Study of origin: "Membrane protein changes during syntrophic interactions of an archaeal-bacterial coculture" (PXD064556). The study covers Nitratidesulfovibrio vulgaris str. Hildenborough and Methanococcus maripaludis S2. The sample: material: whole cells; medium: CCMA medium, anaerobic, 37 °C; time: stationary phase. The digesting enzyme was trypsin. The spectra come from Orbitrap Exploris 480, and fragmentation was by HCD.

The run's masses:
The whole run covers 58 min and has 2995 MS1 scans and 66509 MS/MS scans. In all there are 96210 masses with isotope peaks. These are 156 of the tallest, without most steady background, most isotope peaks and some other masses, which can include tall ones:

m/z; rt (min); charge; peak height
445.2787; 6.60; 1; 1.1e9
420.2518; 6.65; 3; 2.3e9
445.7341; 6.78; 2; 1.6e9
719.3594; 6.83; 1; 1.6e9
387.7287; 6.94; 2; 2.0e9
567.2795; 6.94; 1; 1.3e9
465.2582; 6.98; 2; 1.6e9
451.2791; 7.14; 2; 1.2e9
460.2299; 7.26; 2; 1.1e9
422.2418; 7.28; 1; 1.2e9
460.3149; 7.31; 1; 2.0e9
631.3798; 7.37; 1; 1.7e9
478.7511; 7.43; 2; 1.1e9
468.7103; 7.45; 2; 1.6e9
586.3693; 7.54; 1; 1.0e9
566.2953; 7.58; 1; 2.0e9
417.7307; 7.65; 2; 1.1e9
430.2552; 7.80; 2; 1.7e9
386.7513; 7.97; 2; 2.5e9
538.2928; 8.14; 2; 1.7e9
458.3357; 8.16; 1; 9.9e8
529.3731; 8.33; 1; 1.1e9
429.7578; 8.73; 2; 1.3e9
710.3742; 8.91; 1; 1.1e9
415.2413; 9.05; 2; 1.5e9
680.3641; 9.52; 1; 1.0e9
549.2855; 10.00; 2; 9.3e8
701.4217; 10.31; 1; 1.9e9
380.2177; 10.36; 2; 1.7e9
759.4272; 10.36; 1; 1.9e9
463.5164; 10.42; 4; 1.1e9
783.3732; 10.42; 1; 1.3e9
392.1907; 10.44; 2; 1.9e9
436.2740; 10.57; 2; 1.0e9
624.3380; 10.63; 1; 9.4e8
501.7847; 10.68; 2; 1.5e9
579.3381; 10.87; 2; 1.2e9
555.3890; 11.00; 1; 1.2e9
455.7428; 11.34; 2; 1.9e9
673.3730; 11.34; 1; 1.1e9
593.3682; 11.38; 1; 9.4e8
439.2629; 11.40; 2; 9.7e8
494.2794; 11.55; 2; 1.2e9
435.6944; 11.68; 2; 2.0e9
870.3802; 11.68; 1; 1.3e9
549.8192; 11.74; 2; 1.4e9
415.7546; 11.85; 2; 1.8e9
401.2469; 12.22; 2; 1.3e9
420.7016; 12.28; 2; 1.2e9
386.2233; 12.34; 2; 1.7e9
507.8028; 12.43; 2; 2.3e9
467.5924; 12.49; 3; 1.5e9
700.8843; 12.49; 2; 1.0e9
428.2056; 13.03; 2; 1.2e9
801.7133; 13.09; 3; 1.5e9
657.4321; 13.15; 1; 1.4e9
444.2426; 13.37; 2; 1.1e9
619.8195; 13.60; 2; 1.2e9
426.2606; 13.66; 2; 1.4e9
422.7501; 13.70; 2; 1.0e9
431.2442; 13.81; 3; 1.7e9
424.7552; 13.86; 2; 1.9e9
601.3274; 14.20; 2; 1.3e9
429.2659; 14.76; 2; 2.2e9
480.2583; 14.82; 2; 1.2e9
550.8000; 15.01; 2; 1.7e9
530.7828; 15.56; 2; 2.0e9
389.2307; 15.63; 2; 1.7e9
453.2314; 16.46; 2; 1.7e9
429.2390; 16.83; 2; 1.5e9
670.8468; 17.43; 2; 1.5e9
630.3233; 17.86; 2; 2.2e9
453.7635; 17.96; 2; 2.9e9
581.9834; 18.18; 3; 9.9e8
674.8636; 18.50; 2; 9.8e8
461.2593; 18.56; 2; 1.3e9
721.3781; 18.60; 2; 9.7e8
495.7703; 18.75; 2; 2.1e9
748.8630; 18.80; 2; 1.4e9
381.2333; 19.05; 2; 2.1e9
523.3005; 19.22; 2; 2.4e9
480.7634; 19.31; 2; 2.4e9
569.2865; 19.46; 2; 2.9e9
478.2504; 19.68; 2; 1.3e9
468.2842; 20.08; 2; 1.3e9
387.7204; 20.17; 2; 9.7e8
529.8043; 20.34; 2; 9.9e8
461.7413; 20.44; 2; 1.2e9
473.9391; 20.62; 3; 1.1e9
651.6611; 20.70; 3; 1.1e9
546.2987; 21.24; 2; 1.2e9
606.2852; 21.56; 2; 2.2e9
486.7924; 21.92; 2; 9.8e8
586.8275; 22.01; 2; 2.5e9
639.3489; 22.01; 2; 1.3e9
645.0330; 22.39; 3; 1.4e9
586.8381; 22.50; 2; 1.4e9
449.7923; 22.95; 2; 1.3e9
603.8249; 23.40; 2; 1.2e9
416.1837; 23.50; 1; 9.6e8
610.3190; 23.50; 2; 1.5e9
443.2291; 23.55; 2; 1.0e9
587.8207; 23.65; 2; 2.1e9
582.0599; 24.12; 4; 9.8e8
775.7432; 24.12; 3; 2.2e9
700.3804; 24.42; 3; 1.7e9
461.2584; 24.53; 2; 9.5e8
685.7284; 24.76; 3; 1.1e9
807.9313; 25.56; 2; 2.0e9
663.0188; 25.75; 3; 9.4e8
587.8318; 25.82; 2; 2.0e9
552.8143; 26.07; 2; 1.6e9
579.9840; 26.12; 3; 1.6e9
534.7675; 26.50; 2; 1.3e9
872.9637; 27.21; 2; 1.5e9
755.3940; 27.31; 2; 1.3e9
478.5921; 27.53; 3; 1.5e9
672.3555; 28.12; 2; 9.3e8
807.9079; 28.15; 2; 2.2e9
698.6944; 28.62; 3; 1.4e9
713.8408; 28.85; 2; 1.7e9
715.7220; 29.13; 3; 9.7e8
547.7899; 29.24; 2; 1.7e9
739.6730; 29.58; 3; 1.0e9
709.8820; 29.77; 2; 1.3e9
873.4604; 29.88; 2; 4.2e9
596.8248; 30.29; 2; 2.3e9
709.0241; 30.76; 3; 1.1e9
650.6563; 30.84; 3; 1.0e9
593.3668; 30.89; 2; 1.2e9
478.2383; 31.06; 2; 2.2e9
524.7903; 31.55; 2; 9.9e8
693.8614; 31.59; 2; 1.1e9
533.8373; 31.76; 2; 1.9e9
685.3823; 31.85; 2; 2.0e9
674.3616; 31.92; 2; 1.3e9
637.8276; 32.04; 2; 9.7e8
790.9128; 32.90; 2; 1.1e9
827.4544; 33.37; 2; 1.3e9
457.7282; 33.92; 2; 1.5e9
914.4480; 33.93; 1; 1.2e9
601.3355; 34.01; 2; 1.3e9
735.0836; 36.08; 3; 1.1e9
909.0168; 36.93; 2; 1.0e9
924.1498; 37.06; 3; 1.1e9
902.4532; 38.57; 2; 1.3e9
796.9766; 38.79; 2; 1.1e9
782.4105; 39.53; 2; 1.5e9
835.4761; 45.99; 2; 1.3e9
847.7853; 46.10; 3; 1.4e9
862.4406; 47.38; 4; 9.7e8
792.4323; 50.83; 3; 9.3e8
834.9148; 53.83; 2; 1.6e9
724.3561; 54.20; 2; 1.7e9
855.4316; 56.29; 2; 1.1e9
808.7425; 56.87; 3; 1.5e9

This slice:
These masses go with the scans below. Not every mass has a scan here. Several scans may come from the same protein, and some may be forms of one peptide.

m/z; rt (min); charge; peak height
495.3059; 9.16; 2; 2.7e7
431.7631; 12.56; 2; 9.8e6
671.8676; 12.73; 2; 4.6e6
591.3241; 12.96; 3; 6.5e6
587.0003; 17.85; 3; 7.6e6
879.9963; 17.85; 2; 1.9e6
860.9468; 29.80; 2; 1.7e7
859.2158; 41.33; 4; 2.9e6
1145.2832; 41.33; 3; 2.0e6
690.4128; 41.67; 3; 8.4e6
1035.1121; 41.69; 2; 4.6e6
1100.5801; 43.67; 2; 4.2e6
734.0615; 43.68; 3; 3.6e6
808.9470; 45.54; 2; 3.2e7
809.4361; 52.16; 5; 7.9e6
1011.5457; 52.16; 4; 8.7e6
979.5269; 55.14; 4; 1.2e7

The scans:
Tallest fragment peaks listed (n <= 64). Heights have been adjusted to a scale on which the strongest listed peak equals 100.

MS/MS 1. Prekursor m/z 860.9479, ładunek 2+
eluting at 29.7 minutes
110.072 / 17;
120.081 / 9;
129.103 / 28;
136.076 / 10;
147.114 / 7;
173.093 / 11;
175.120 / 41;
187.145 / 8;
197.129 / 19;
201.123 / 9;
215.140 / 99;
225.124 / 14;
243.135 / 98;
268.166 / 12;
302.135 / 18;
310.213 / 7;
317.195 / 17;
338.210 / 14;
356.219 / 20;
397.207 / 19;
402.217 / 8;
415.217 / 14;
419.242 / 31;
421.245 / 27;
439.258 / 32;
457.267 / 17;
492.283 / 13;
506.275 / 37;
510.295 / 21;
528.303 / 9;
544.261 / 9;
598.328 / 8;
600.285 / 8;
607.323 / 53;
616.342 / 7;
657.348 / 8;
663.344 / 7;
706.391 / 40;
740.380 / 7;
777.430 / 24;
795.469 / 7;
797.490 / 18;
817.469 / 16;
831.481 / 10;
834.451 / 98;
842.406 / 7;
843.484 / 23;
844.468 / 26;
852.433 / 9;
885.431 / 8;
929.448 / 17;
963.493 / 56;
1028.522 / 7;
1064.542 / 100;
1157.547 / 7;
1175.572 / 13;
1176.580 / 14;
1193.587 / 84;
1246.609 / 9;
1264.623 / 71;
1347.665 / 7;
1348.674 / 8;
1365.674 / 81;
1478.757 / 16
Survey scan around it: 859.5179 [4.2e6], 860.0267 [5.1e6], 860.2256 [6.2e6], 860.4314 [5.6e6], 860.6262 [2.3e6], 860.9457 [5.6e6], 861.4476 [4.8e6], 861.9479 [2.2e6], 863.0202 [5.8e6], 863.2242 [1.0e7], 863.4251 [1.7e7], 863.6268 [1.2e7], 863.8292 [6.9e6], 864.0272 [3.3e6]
Likeliest peptide: EIITAETEGAVTSPFR 99%
Matched peaks:
1064.54 y10
215.14 a2
834.45 y8
243.14 b2
1193.59 y11
1365.67 y13
1264.62 y12
963.49 y9
607.32 y5
175.12 y1
706.39 y6
506.28 y4
439.26 b4-H2O
419.24 y3
777.43 y7
510.30 b5-H2O
356.22 b3
302.14 int. TAE
457.27 b4
1478.76 y14
225.12 b2-H2O
338.21 b3-H2O
1176.58 y11-H2O isotope
1175.57 y11-H2O
173.09 int. TA
852.43 precursor-NH3^2
528.30 b5
1246.61 y12-H2O
120.08 imm(F)
201.12 int. VT
1348.67 y13-H2O isotope
657.35 b6
402.22 y3-NH3
740.38 b7-H2O
1347.67 y13-H2O

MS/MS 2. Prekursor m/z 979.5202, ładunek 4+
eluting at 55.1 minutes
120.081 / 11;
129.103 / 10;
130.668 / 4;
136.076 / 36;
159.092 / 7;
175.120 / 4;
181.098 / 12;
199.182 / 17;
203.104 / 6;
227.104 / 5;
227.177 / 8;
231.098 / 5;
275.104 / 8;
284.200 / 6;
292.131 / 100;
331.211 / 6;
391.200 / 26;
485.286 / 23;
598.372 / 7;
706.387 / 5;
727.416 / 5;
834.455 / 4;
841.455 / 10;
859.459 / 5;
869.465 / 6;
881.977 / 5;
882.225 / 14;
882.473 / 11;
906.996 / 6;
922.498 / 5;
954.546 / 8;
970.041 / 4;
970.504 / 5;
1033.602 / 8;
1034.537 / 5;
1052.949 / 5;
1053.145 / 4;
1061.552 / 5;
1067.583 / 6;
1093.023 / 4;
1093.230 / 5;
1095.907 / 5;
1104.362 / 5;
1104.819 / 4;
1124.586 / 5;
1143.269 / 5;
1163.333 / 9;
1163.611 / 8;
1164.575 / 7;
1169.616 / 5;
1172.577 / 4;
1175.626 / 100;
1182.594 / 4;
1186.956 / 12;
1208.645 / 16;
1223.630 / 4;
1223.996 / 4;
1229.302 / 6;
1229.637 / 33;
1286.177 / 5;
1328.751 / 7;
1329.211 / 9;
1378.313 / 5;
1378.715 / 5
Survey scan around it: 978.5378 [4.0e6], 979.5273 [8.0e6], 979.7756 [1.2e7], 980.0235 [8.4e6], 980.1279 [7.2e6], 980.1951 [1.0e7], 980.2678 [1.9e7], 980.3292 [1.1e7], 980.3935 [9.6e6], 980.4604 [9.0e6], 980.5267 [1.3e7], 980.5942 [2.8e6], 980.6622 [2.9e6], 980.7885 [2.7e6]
Likeliest peptide: YQVPGGMLSNLVSQLKEQGALDKFEEVLNEIPNVR 90%
Matched peaks:
1175.63 y32^3
292.13 b2
136.08 imm(Y)
391.20 b3
485.29 y4
1208.65 y33^3
882.23 y32^4 isotope
882.47 y32^4 2nd isotope
120.08 imm(F)
841.46 y7
275.10 b2-NH3
954.55 y8
598.37 y5
1143.27 y31^3
881.98 y32^4
727.42 y6
175.12 y1

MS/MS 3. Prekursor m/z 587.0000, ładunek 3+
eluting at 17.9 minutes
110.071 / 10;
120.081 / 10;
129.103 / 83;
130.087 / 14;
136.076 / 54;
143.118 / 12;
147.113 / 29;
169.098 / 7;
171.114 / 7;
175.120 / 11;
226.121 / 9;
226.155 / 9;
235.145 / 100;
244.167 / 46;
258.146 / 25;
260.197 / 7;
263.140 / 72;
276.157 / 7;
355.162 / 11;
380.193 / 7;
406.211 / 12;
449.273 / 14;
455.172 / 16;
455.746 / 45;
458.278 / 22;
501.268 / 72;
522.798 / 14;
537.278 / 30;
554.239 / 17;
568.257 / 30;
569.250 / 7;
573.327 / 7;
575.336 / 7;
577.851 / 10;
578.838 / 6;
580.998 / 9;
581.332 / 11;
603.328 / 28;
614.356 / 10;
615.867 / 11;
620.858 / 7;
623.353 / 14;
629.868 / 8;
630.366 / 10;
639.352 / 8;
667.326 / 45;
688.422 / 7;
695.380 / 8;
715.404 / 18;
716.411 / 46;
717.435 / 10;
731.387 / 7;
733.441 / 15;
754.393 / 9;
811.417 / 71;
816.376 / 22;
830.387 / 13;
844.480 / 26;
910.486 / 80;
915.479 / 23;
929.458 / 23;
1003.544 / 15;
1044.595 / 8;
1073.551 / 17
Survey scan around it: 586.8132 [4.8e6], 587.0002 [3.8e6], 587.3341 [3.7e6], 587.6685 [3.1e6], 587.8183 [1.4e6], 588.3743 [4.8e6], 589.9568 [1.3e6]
Likeliest peptide: FLRGELKAETIPQEK 99%
Matched peaks:
129.10 y1-H2O
501.27 y4
716.41 b6
147.11 y1
603.33 b5
258.15 y2-H2O
915.48 y8
458.28 b8^2
715.40 y6
449.27 b8-H2O^2
522.80 b9^2
130.09 y1-NH3
581.33 precursor-NH3^3
355.16 int. PQE
120.08 imm(F)
630.37 b11^2 isotope
614.36 y5
581.00 precursor-H2O^3
629.87 b11^2
1044.60 b9
688.42 a6
620.86 b11-H2O^2
276.16 y2
573.33 b10^2
575.34 a5
578.84 y10^2
Further peaks fit a co-eluting peptide: VYVGMHEIPK (2+, m/z 586.81): y2 244.17, b2 263.14, y5 623.35, y6 754.39, y7 811.42, b7 816.38, y8 910.49, b8 929.46, y9 1073.55

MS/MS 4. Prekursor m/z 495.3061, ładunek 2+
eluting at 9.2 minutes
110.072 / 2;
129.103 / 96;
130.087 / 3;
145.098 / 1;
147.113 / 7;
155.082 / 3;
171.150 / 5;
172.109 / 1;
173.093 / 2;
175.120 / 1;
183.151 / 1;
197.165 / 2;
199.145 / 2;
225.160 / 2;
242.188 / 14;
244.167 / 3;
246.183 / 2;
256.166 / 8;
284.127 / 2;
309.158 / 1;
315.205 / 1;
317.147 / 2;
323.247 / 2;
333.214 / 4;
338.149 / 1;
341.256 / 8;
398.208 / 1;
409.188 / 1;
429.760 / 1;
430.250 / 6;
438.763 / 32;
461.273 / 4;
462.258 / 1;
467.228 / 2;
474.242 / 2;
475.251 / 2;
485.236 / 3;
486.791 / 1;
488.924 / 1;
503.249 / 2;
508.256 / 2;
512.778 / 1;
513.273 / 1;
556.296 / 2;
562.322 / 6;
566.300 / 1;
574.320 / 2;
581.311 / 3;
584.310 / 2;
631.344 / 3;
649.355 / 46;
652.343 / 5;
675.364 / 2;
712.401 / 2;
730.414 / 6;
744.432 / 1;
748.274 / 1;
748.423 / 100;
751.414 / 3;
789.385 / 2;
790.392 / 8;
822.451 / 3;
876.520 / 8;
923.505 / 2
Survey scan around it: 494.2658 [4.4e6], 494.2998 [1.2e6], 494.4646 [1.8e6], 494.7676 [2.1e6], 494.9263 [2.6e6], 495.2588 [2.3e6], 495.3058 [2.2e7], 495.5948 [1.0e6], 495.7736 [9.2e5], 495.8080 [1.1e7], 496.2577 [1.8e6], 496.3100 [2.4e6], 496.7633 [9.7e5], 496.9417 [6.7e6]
Likeliest peptide: IKVSTGASVK 99%
Matched peaks:
748.42 y8
129.10 y1-H2O
649.36 y7
438.76 y9^2
242.19 b2
876.52 y9
341.26 b3
256.17 b5-H2O^2
147.11 y1
562.32 y6
430.25 y9-NH3^2
730.41 y8-H2O
461.27 y5
333.21 y3
631.34 y7-H2O
130.09 y1-NH3
225.16 b2-NH3
323.25 b3-H2O
317.15 int. STGA
246.18 y2
315.21 y3-H2O
429.76 y9-H2O^2
486.79 precursor-NH3^2
744.43 b8
Further peaks fit a co-eluting peptide: QATASTTAVAHEAPK (3+, m/z 494.93): y2 244.17, y5 581.31, y6 652.34, y7 751.41, y8 822.45

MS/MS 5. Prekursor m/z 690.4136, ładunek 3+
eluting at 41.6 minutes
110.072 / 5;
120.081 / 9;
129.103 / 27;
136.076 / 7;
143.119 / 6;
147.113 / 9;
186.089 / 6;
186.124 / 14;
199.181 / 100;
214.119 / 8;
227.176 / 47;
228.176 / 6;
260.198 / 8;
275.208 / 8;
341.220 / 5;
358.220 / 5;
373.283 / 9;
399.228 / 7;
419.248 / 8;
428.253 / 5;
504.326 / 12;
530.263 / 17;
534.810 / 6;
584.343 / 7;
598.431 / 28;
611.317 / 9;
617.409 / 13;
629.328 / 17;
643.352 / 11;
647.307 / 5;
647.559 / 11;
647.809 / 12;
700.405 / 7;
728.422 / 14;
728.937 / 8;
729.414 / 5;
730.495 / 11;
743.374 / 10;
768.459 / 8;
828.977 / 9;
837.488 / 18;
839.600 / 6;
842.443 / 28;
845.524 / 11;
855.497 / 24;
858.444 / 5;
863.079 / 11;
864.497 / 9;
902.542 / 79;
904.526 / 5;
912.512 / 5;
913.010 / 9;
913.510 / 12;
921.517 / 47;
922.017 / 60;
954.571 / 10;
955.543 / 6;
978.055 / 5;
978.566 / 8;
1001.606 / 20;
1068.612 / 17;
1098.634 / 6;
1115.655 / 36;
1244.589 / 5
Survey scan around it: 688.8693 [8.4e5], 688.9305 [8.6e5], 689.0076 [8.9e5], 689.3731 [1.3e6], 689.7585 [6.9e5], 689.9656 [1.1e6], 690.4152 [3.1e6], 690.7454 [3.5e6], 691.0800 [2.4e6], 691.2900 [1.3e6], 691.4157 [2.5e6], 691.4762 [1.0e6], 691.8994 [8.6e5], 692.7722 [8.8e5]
Likeliest peptide: IIVKEGQSVNVGDILMIIK 99%
Matched peaks:
199.18 a2
902.54 y8
922.02 y17^2
227.18 b2
1115.66 y10
129.10 y1-H2O
855.50 b8
1001.61 y9
837.49 b8-H2O
1068.61 b10
186.12 int. VN-CO
617.41 y5
913.51 y17-NH3^2
504.33 y4
845.52 y7
730.50 y6
954.57 b9
147.11 y1
373.28 y3
260.20 y2
978.57 y18^2
768.46 b7
214.12 int. VN
419.25 b8-H2O^2
584.34 b11^2
399.23 int. GDIL
186.09 int. GQ
1098.63 y10-NH3
534.81 b10^2
428.25 b8^2
358.22 int. ILM

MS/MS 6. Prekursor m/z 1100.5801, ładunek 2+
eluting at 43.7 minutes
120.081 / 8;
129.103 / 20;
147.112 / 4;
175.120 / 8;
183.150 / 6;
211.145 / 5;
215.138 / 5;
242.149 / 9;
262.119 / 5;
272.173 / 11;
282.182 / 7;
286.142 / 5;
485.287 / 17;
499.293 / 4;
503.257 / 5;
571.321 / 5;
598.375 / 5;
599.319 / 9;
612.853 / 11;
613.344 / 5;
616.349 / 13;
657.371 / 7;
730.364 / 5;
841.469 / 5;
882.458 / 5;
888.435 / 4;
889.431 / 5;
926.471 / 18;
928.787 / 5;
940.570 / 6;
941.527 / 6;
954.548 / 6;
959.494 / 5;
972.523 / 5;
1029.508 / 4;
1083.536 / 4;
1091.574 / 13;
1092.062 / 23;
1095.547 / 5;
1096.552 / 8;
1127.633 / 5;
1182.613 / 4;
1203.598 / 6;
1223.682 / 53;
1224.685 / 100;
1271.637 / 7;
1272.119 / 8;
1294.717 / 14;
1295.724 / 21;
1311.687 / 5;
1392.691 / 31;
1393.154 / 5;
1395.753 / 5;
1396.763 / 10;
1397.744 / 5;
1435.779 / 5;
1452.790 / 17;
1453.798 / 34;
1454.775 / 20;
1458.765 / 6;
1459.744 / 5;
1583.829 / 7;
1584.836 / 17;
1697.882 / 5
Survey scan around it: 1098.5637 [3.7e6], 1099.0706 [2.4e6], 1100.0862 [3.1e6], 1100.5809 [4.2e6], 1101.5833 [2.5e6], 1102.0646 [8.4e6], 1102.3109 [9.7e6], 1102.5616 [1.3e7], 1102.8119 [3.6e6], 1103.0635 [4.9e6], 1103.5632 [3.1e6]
Against scan 2, this peptide measures about 1714.91 Da lighter. Recurring here: that scan's y1, y4, y5 and y8.
Likeliest peptide: EQGALDKFEEVLNEIPNVR 90%
Matched peaks:
1092.06 precursor-NH3^2
485.29 y4
1091.57 precursor-H2O^2
120.08 imm(F)
175.12 y1
954.55 y8
1458.77 y12
598.38 y5
1311.69 y11
889.43 b8
Further peaks fit a co-eluting peptide: AAVFNLMGTAPGEGLLSAGGLPR (2+, m/z 1100.09): b3 242.15, y2 272.17, b6 616.35, y7 657.37, y13 1223.68, y14 1294.72, y16 1452.79, y17 1583.83

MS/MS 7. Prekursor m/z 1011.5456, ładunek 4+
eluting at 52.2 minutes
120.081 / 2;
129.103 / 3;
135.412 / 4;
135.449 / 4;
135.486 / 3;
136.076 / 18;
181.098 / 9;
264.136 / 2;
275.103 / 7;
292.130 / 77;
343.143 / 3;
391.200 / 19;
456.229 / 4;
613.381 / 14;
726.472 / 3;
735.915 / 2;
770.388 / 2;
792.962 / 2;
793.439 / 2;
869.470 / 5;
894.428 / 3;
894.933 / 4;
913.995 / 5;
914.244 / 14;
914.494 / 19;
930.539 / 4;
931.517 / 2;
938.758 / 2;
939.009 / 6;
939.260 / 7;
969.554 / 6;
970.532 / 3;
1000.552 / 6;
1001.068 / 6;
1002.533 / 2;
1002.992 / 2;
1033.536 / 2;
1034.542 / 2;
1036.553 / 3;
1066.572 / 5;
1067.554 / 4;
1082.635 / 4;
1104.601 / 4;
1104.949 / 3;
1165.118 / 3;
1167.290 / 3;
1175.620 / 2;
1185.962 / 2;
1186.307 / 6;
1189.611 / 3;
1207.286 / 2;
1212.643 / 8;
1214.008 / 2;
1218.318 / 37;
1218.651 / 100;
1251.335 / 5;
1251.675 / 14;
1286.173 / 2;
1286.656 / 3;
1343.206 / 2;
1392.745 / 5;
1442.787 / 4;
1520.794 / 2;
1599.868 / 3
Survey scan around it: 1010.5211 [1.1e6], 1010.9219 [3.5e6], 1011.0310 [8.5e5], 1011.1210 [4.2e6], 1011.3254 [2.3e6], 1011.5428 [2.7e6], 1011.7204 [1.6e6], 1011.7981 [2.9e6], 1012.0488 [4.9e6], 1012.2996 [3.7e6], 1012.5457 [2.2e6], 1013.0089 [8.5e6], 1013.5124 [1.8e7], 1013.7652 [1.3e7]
Compared with scan 2, the neutral mass is about 128.10 Da heavier. Shared peaks include that scan's b2 and b3. Moved by the same mass, divided by the ion's charge: that scan's y4 to 613.38 (y5 here), y5 to 726.47 (y6 here), y7 to 969.55 (y8 here), y8 to 1082.64 (y9 here), y31^3 to 1185.96 (y32^3 here).
Likeliest peptide: YQVPGGMLSNLVSQLKEQGALDKFEEVLNEIPNVRK 90%
Matched peaks:
1218.65 y33^3 isotope
292.13 b2
1218.32 y33^3
914.49 y33^4 2nd isotope
391.20 b3
136.08 imm(Y)
1251.68 y34^3 isotope
613.38 y5
914.24 y33^4 isotope
939.26 y34^4 2nd isotope
275.10 b2-NH3
939.01 y34^4 isotope
1186.31 y32^3 isotope
969.55 y8
1251.34 y34^3
914.00 y33^4
1392.75 y24^2
1066.57 y28^3
456.23 int. PGGML
1082.64 y9
726.47 y6
129.10 y1-H2O
1165.12 b22^2
343.14 int. PGGM
120.08 imm(F)
264.14 a2
1185.96 y32^3
938.76 y34^4

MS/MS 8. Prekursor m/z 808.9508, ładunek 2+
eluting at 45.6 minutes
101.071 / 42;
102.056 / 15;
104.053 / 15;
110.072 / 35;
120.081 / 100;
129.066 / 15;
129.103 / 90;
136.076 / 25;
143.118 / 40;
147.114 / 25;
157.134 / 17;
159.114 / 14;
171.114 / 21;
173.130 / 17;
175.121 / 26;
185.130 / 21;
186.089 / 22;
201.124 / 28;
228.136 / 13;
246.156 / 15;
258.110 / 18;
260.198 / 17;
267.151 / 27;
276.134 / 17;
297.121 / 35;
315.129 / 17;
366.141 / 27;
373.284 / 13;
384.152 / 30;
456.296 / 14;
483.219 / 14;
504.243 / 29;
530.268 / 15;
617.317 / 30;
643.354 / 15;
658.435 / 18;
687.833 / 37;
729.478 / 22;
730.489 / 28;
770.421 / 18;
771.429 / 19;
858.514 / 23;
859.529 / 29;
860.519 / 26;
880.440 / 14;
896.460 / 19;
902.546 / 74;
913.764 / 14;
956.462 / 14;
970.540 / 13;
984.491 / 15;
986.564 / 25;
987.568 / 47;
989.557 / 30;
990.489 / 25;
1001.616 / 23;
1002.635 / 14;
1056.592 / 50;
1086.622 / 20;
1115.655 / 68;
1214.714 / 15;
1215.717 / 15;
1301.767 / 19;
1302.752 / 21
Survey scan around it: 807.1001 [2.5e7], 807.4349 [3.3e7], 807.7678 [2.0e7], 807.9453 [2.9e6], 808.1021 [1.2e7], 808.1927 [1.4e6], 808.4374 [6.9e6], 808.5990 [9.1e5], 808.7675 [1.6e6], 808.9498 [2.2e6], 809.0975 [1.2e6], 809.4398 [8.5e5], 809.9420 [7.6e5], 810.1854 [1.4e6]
Likeliest peptide: EGQSVNVGDILMIIK picked at isotope +1 99%
Matched peaks:
129.10 y1-H2O
902.55 y8
1115.66 y10
101.07 imm(Q)
297.12 b3-H2O
384.15 b4-H2O
730.49 y6
147.11 y1
1001.62 y9
1301.77 y12
260.20 y2
315.13 b3
102.06 a1
1215.72 y11 isotope
1214.71 y11
104.05 imm(M)
483.22 b5-H2O
373.28 y3

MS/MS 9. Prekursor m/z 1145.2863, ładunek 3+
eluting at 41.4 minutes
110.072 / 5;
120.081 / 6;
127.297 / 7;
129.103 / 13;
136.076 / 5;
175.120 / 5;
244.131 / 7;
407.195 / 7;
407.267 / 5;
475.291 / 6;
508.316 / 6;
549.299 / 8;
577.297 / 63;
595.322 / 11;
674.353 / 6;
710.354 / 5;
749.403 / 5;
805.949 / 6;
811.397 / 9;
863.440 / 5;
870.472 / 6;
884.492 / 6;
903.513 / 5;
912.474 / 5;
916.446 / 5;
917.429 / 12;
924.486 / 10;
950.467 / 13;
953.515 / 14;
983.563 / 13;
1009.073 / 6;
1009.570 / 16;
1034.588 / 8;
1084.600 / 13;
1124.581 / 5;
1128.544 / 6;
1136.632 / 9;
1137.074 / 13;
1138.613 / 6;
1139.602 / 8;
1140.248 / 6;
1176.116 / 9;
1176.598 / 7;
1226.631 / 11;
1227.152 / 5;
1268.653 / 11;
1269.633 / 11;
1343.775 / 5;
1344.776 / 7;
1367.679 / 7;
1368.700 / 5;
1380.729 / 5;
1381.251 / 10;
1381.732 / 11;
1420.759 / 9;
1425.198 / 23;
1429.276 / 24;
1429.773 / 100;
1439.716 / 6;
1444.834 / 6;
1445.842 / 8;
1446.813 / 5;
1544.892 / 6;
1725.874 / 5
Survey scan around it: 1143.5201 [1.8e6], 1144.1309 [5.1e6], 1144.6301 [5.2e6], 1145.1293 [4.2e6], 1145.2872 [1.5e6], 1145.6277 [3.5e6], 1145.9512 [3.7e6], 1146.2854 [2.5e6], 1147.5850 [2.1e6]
Likeliest peptide: KDLGYPPLVTPTSQIVGTQAVMNVLTDERYK 90%
Matched peaks:
577.30 b5
1429.28 y26^2
129.10 y1-H2O
983.56 b9
1084.60 b10
1268.65 y10
595.32 y4
924.49 y7
811.40 y6
1420.76 y26-NH3^2
1139.60 precursor-NH3^3
244.13 b2
1367.68 y11
884.49 b8
674.35 b6
508.32 int. PPLVT
805.95 b15^2
912.47 y16^2
136.08 imm(Y)
407.27 int. PPLV
749.40 b14^2
710.35 y5
1380.73 y25^2

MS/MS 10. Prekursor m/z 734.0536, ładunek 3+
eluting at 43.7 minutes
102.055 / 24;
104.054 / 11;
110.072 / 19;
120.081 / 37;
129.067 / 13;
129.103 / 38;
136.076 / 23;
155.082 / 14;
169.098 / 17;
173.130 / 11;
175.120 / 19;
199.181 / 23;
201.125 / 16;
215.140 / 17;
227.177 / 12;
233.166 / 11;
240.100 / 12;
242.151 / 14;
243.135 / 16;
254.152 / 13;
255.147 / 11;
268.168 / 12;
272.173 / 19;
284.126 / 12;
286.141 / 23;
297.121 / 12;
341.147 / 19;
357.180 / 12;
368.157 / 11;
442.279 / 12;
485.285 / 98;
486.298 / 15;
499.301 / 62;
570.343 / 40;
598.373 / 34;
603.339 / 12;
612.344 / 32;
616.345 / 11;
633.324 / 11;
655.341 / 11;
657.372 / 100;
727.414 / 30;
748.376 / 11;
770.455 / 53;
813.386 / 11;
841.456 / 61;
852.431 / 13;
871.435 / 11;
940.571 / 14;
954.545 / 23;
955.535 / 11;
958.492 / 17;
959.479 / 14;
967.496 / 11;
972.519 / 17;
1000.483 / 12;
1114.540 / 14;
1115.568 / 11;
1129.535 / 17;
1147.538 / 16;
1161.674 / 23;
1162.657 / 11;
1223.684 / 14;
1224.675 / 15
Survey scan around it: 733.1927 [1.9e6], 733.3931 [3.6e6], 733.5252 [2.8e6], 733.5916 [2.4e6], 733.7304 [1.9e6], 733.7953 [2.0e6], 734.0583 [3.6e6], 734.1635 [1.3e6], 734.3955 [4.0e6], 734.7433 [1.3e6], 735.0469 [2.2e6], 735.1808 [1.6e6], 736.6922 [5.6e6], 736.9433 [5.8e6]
The same neutral mass as scan 6, at another charge and at about the same time. The peaks in common include that scan's y1, y4, y5 and y8.
Likeliest peptide: EQGALDKFEEVLNEIPNVR 90%
Matched peaks:
485.29 y4
841.46 y7
120.08 imm(F)
598.37 y5
727.41 y6
102.06 a1
954.55 y8
175.12 y1
1129.54 b10-H2O
1147.54 b10
297.12 b3-H2O
1000.48 b9-H2O
240.10 b2-H2O
357.18 int. LNE
368.16 b4-H2O
871.44 b8-H2O
Further peaks fit a co-eluting peptide: AAVFNLMGTAPGEGLLSAGGLPR (3+, m/z 733.73): b3 242.15, y2 272.17, y4 442.28, y5 499.30, y6 570.34, b6 616.35, y7 657.37, y8 770.46, y13 1223.68

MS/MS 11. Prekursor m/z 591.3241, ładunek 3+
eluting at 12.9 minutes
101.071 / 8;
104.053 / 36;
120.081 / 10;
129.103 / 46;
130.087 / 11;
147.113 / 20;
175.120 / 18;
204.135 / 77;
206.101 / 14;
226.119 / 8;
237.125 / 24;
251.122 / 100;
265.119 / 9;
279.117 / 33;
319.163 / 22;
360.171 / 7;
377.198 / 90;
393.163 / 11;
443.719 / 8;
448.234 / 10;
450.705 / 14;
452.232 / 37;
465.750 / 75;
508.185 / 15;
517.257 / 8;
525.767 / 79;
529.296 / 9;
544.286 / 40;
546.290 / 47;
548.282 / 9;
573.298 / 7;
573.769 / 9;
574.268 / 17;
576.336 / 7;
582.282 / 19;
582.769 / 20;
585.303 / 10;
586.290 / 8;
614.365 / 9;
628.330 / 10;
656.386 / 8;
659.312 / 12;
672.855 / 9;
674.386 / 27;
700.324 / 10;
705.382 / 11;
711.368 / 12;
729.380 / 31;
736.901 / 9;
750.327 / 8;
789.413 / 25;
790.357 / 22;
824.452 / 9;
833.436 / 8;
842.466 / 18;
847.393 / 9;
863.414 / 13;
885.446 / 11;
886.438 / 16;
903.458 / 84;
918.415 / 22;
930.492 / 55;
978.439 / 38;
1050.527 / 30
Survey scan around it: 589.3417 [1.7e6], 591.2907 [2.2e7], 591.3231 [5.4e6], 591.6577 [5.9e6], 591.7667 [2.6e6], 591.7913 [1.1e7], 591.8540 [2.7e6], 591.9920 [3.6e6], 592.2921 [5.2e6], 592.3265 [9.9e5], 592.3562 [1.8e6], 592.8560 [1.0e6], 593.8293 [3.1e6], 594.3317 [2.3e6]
Likeliest peptide: GELKAETIPQEKDVSK 99%
Matched peaks:
465.75 y8^2
930.49 y8
129.10 y1-H2O
729.38 b7
147.11 y1
842.47 b8
711.37 b7-H2O
705.38 y6
130.09 y1-NH3
628.33 b6
672.86 y12^2
736.90 y13^2
824.45 b8-H2O
529.30 y14^3
101.07 imm(Q)
833.44 y7
576.34 y5
Further peaks fit a co-eluting peptide: TYQMDPANSR (2+, m/z 591.76): y1 175.12, b2 265.12, y5 544.29, y6 659.31, y7 790.36, y8 918.42

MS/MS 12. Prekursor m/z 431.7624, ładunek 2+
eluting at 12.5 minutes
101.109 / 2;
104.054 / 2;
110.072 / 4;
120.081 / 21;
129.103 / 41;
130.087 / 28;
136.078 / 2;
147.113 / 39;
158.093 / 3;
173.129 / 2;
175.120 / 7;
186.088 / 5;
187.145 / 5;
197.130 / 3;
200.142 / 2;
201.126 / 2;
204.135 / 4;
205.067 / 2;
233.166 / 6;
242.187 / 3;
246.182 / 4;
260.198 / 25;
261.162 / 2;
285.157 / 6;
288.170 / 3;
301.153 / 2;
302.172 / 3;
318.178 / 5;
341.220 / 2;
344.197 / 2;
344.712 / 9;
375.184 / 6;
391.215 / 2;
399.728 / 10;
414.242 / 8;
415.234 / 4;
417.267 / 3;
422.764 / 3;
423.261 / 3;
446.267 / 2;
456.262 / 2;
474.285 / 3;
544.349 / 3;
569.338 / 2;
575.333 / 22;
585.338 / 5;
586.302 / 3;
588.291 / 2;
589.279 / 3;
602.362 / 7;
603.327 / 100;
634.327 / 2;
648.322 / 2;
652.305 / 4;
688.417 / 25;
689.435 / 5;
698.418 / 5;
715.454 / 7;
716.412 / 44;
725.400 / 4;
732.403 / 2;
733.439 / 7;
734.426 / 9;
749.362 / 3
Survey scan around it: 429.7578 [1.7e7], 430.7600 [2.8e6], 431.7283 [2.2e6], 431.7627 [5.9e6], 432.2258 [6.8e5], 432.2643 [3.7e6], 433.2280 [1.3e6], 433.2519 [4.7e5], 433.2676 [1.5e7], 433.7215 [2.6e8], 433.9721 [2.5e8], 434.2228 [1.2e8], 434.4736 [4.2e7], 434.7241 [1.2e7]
Against scan 3, this peptide measures about 896.47 Da lighter. Shared peaks include scan 3's b5, b6 and y1.
Likeliest peptide: FLRGELK 99%
Matched peaks:
603.33 b5
716.41 b6
129.10 y1-H2O
147.11 y1
130.09 y1-NH3
260.20 y2
688.42 a6
575.33 a5
120.08 imm(F)
715.45 y6
602.36 y5
233.17 a2
585.34 y5-NH3
698.42 y6-NH3
302.17 b5^2
417.27 b3
242.19 y2-H2O
422.76 precursor-H2O^2
474.29 b4
586.30 b5-NH3
456.26 int. LRGE
446.27 y4
261.16 b2
101.11 imm(K)

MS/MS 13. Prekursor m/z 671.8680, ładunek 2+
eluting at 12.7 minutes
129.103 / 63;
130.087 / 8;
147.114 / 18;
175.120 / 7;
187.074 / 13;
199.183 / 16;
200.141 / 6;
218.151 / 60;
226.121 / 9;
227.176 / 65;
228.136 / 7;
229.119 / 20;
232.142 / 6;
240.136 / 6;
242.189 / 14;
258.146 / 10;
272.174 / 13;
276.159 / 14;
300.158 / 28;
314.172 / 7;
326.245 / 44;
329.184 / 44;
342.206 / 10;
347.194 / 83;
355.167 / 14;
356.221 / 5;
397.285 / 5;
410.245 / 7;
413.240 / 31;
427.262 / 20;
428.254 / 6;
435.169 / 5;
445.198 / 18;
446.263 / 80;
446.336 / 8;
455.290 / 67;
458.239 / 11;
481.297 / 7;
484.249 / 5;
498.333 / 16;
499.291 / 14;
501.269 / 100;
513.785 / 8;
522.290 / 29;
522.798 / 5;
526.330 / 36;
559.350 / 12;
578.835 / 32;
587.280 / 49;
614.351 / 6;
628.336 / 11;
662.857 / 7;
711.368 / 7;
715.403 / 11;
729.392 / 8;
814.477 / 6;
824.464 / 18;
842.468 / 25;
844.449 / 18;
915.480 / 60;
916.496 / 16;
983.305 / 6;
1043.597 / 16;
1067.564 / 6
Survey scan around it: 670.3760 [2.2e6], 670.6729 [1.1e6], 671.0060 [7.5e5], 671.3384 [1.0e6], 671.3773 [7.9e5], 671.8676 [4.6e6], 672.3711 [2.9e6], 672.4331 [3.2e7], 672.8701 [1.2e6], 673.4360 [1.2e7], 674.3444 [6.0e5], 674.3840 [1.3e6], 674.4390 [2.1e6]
Relative to scan 3, this peptide measures about 416.26 Da lighter. Shared peaks include scan 3's y1, y2, y4, y5, y6, y8 and y10^2. Shifted by that mass: scan 3's b5 to 187.07 (b2 here), b6 to 300.16 (b3 here), b9 to 628.34 (b6 here).
Likeliest peptide: GELKAETIPQEK 99%
Matched peaks:
501.27 y4
129.10 y1-H2O
915.48 y8
329.18 int. KAE
578.84 y10^2
522.29 y9^2
300.16 b3
842.47 b8
844.45 y7
147.11 y1
824.46 b8-H2O
1043.60 y9
499.29 b5
276.16 y2
187.07 b2
715.40 y6
628.34 b6
458.24 y8^2
258.15 y2-H2O
729.39 b7
513.79 y9-NH3^2
130.09 y1-NH3
662.86 precursor-H2O^2
410.25 b4-H2O
711.37 b7-H2O
614.35 y5
814.48 a8
428.25 b4
1067.56 b10
484.25 y4-NH3

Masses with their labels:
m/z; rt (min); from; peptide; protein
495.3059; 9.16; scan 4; IKVSTGASVK; pycB
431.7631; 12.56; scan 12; FLRGELK; pycB
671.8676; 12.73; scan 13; GELKAETIPQEK; pycB
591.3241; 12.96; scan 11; GELKAETIPQEKDVSK; pycB
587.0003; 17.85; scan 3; FLRGELKAETIPQEK; pycB
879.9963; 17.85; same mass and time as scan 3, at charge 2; FLRGELKAETIPQEK; pycB
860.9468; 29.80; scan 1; EIITAETEGAVTSPFR; pycB
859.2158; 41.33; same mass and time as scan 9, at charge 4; KDLGYPPLVTPTSQIVGTQAVMNVLTDERYK; pycB
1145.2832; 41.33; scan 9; KDLGYPPLVTPTSQIVGTQAVMNVLTDERYK; pycB
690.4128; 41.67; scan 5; IIVKEGQSVNVGDILMIIK; pycB
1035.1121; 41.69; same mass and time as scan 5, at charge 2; IIVKEGQSVNVGDILMIIK; pycB
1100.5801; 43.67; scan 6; EQGALDKFEEVLNEIPNVR; pycB
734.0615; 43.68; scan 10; EQGALDKFEEVLNEIPNVR; pycB
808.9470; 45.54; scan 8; EGQSVNVGDILMIIK picked at isotope +1; pycB
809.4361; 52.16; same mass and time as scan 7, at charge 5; YQVPGGMLSNLVSQLKEQGALDKFEEVLNEIPNVRK; pycB
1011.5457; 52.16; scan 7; YQVPGGMLSNLVSQLKEQGALDKFEEVLNEIPNVRK; pycB
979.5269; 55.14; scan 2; YQVPGGMLSNLVSQLKEQGALDKFEEVLNEIPNVR; pycB

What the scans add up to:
- Scans 1, 2, 3, 4, 5, 6, 7, 8, 9, 10, 11, 12 and 13: 12 peptides of Pyruvate carboxylase subunit B (pycB, Q6M0D1, Methanococcus maripaludis). These scans cover residues 293-358, 439-457, 493-508, 514-523 and 551-569 of its 569 residues.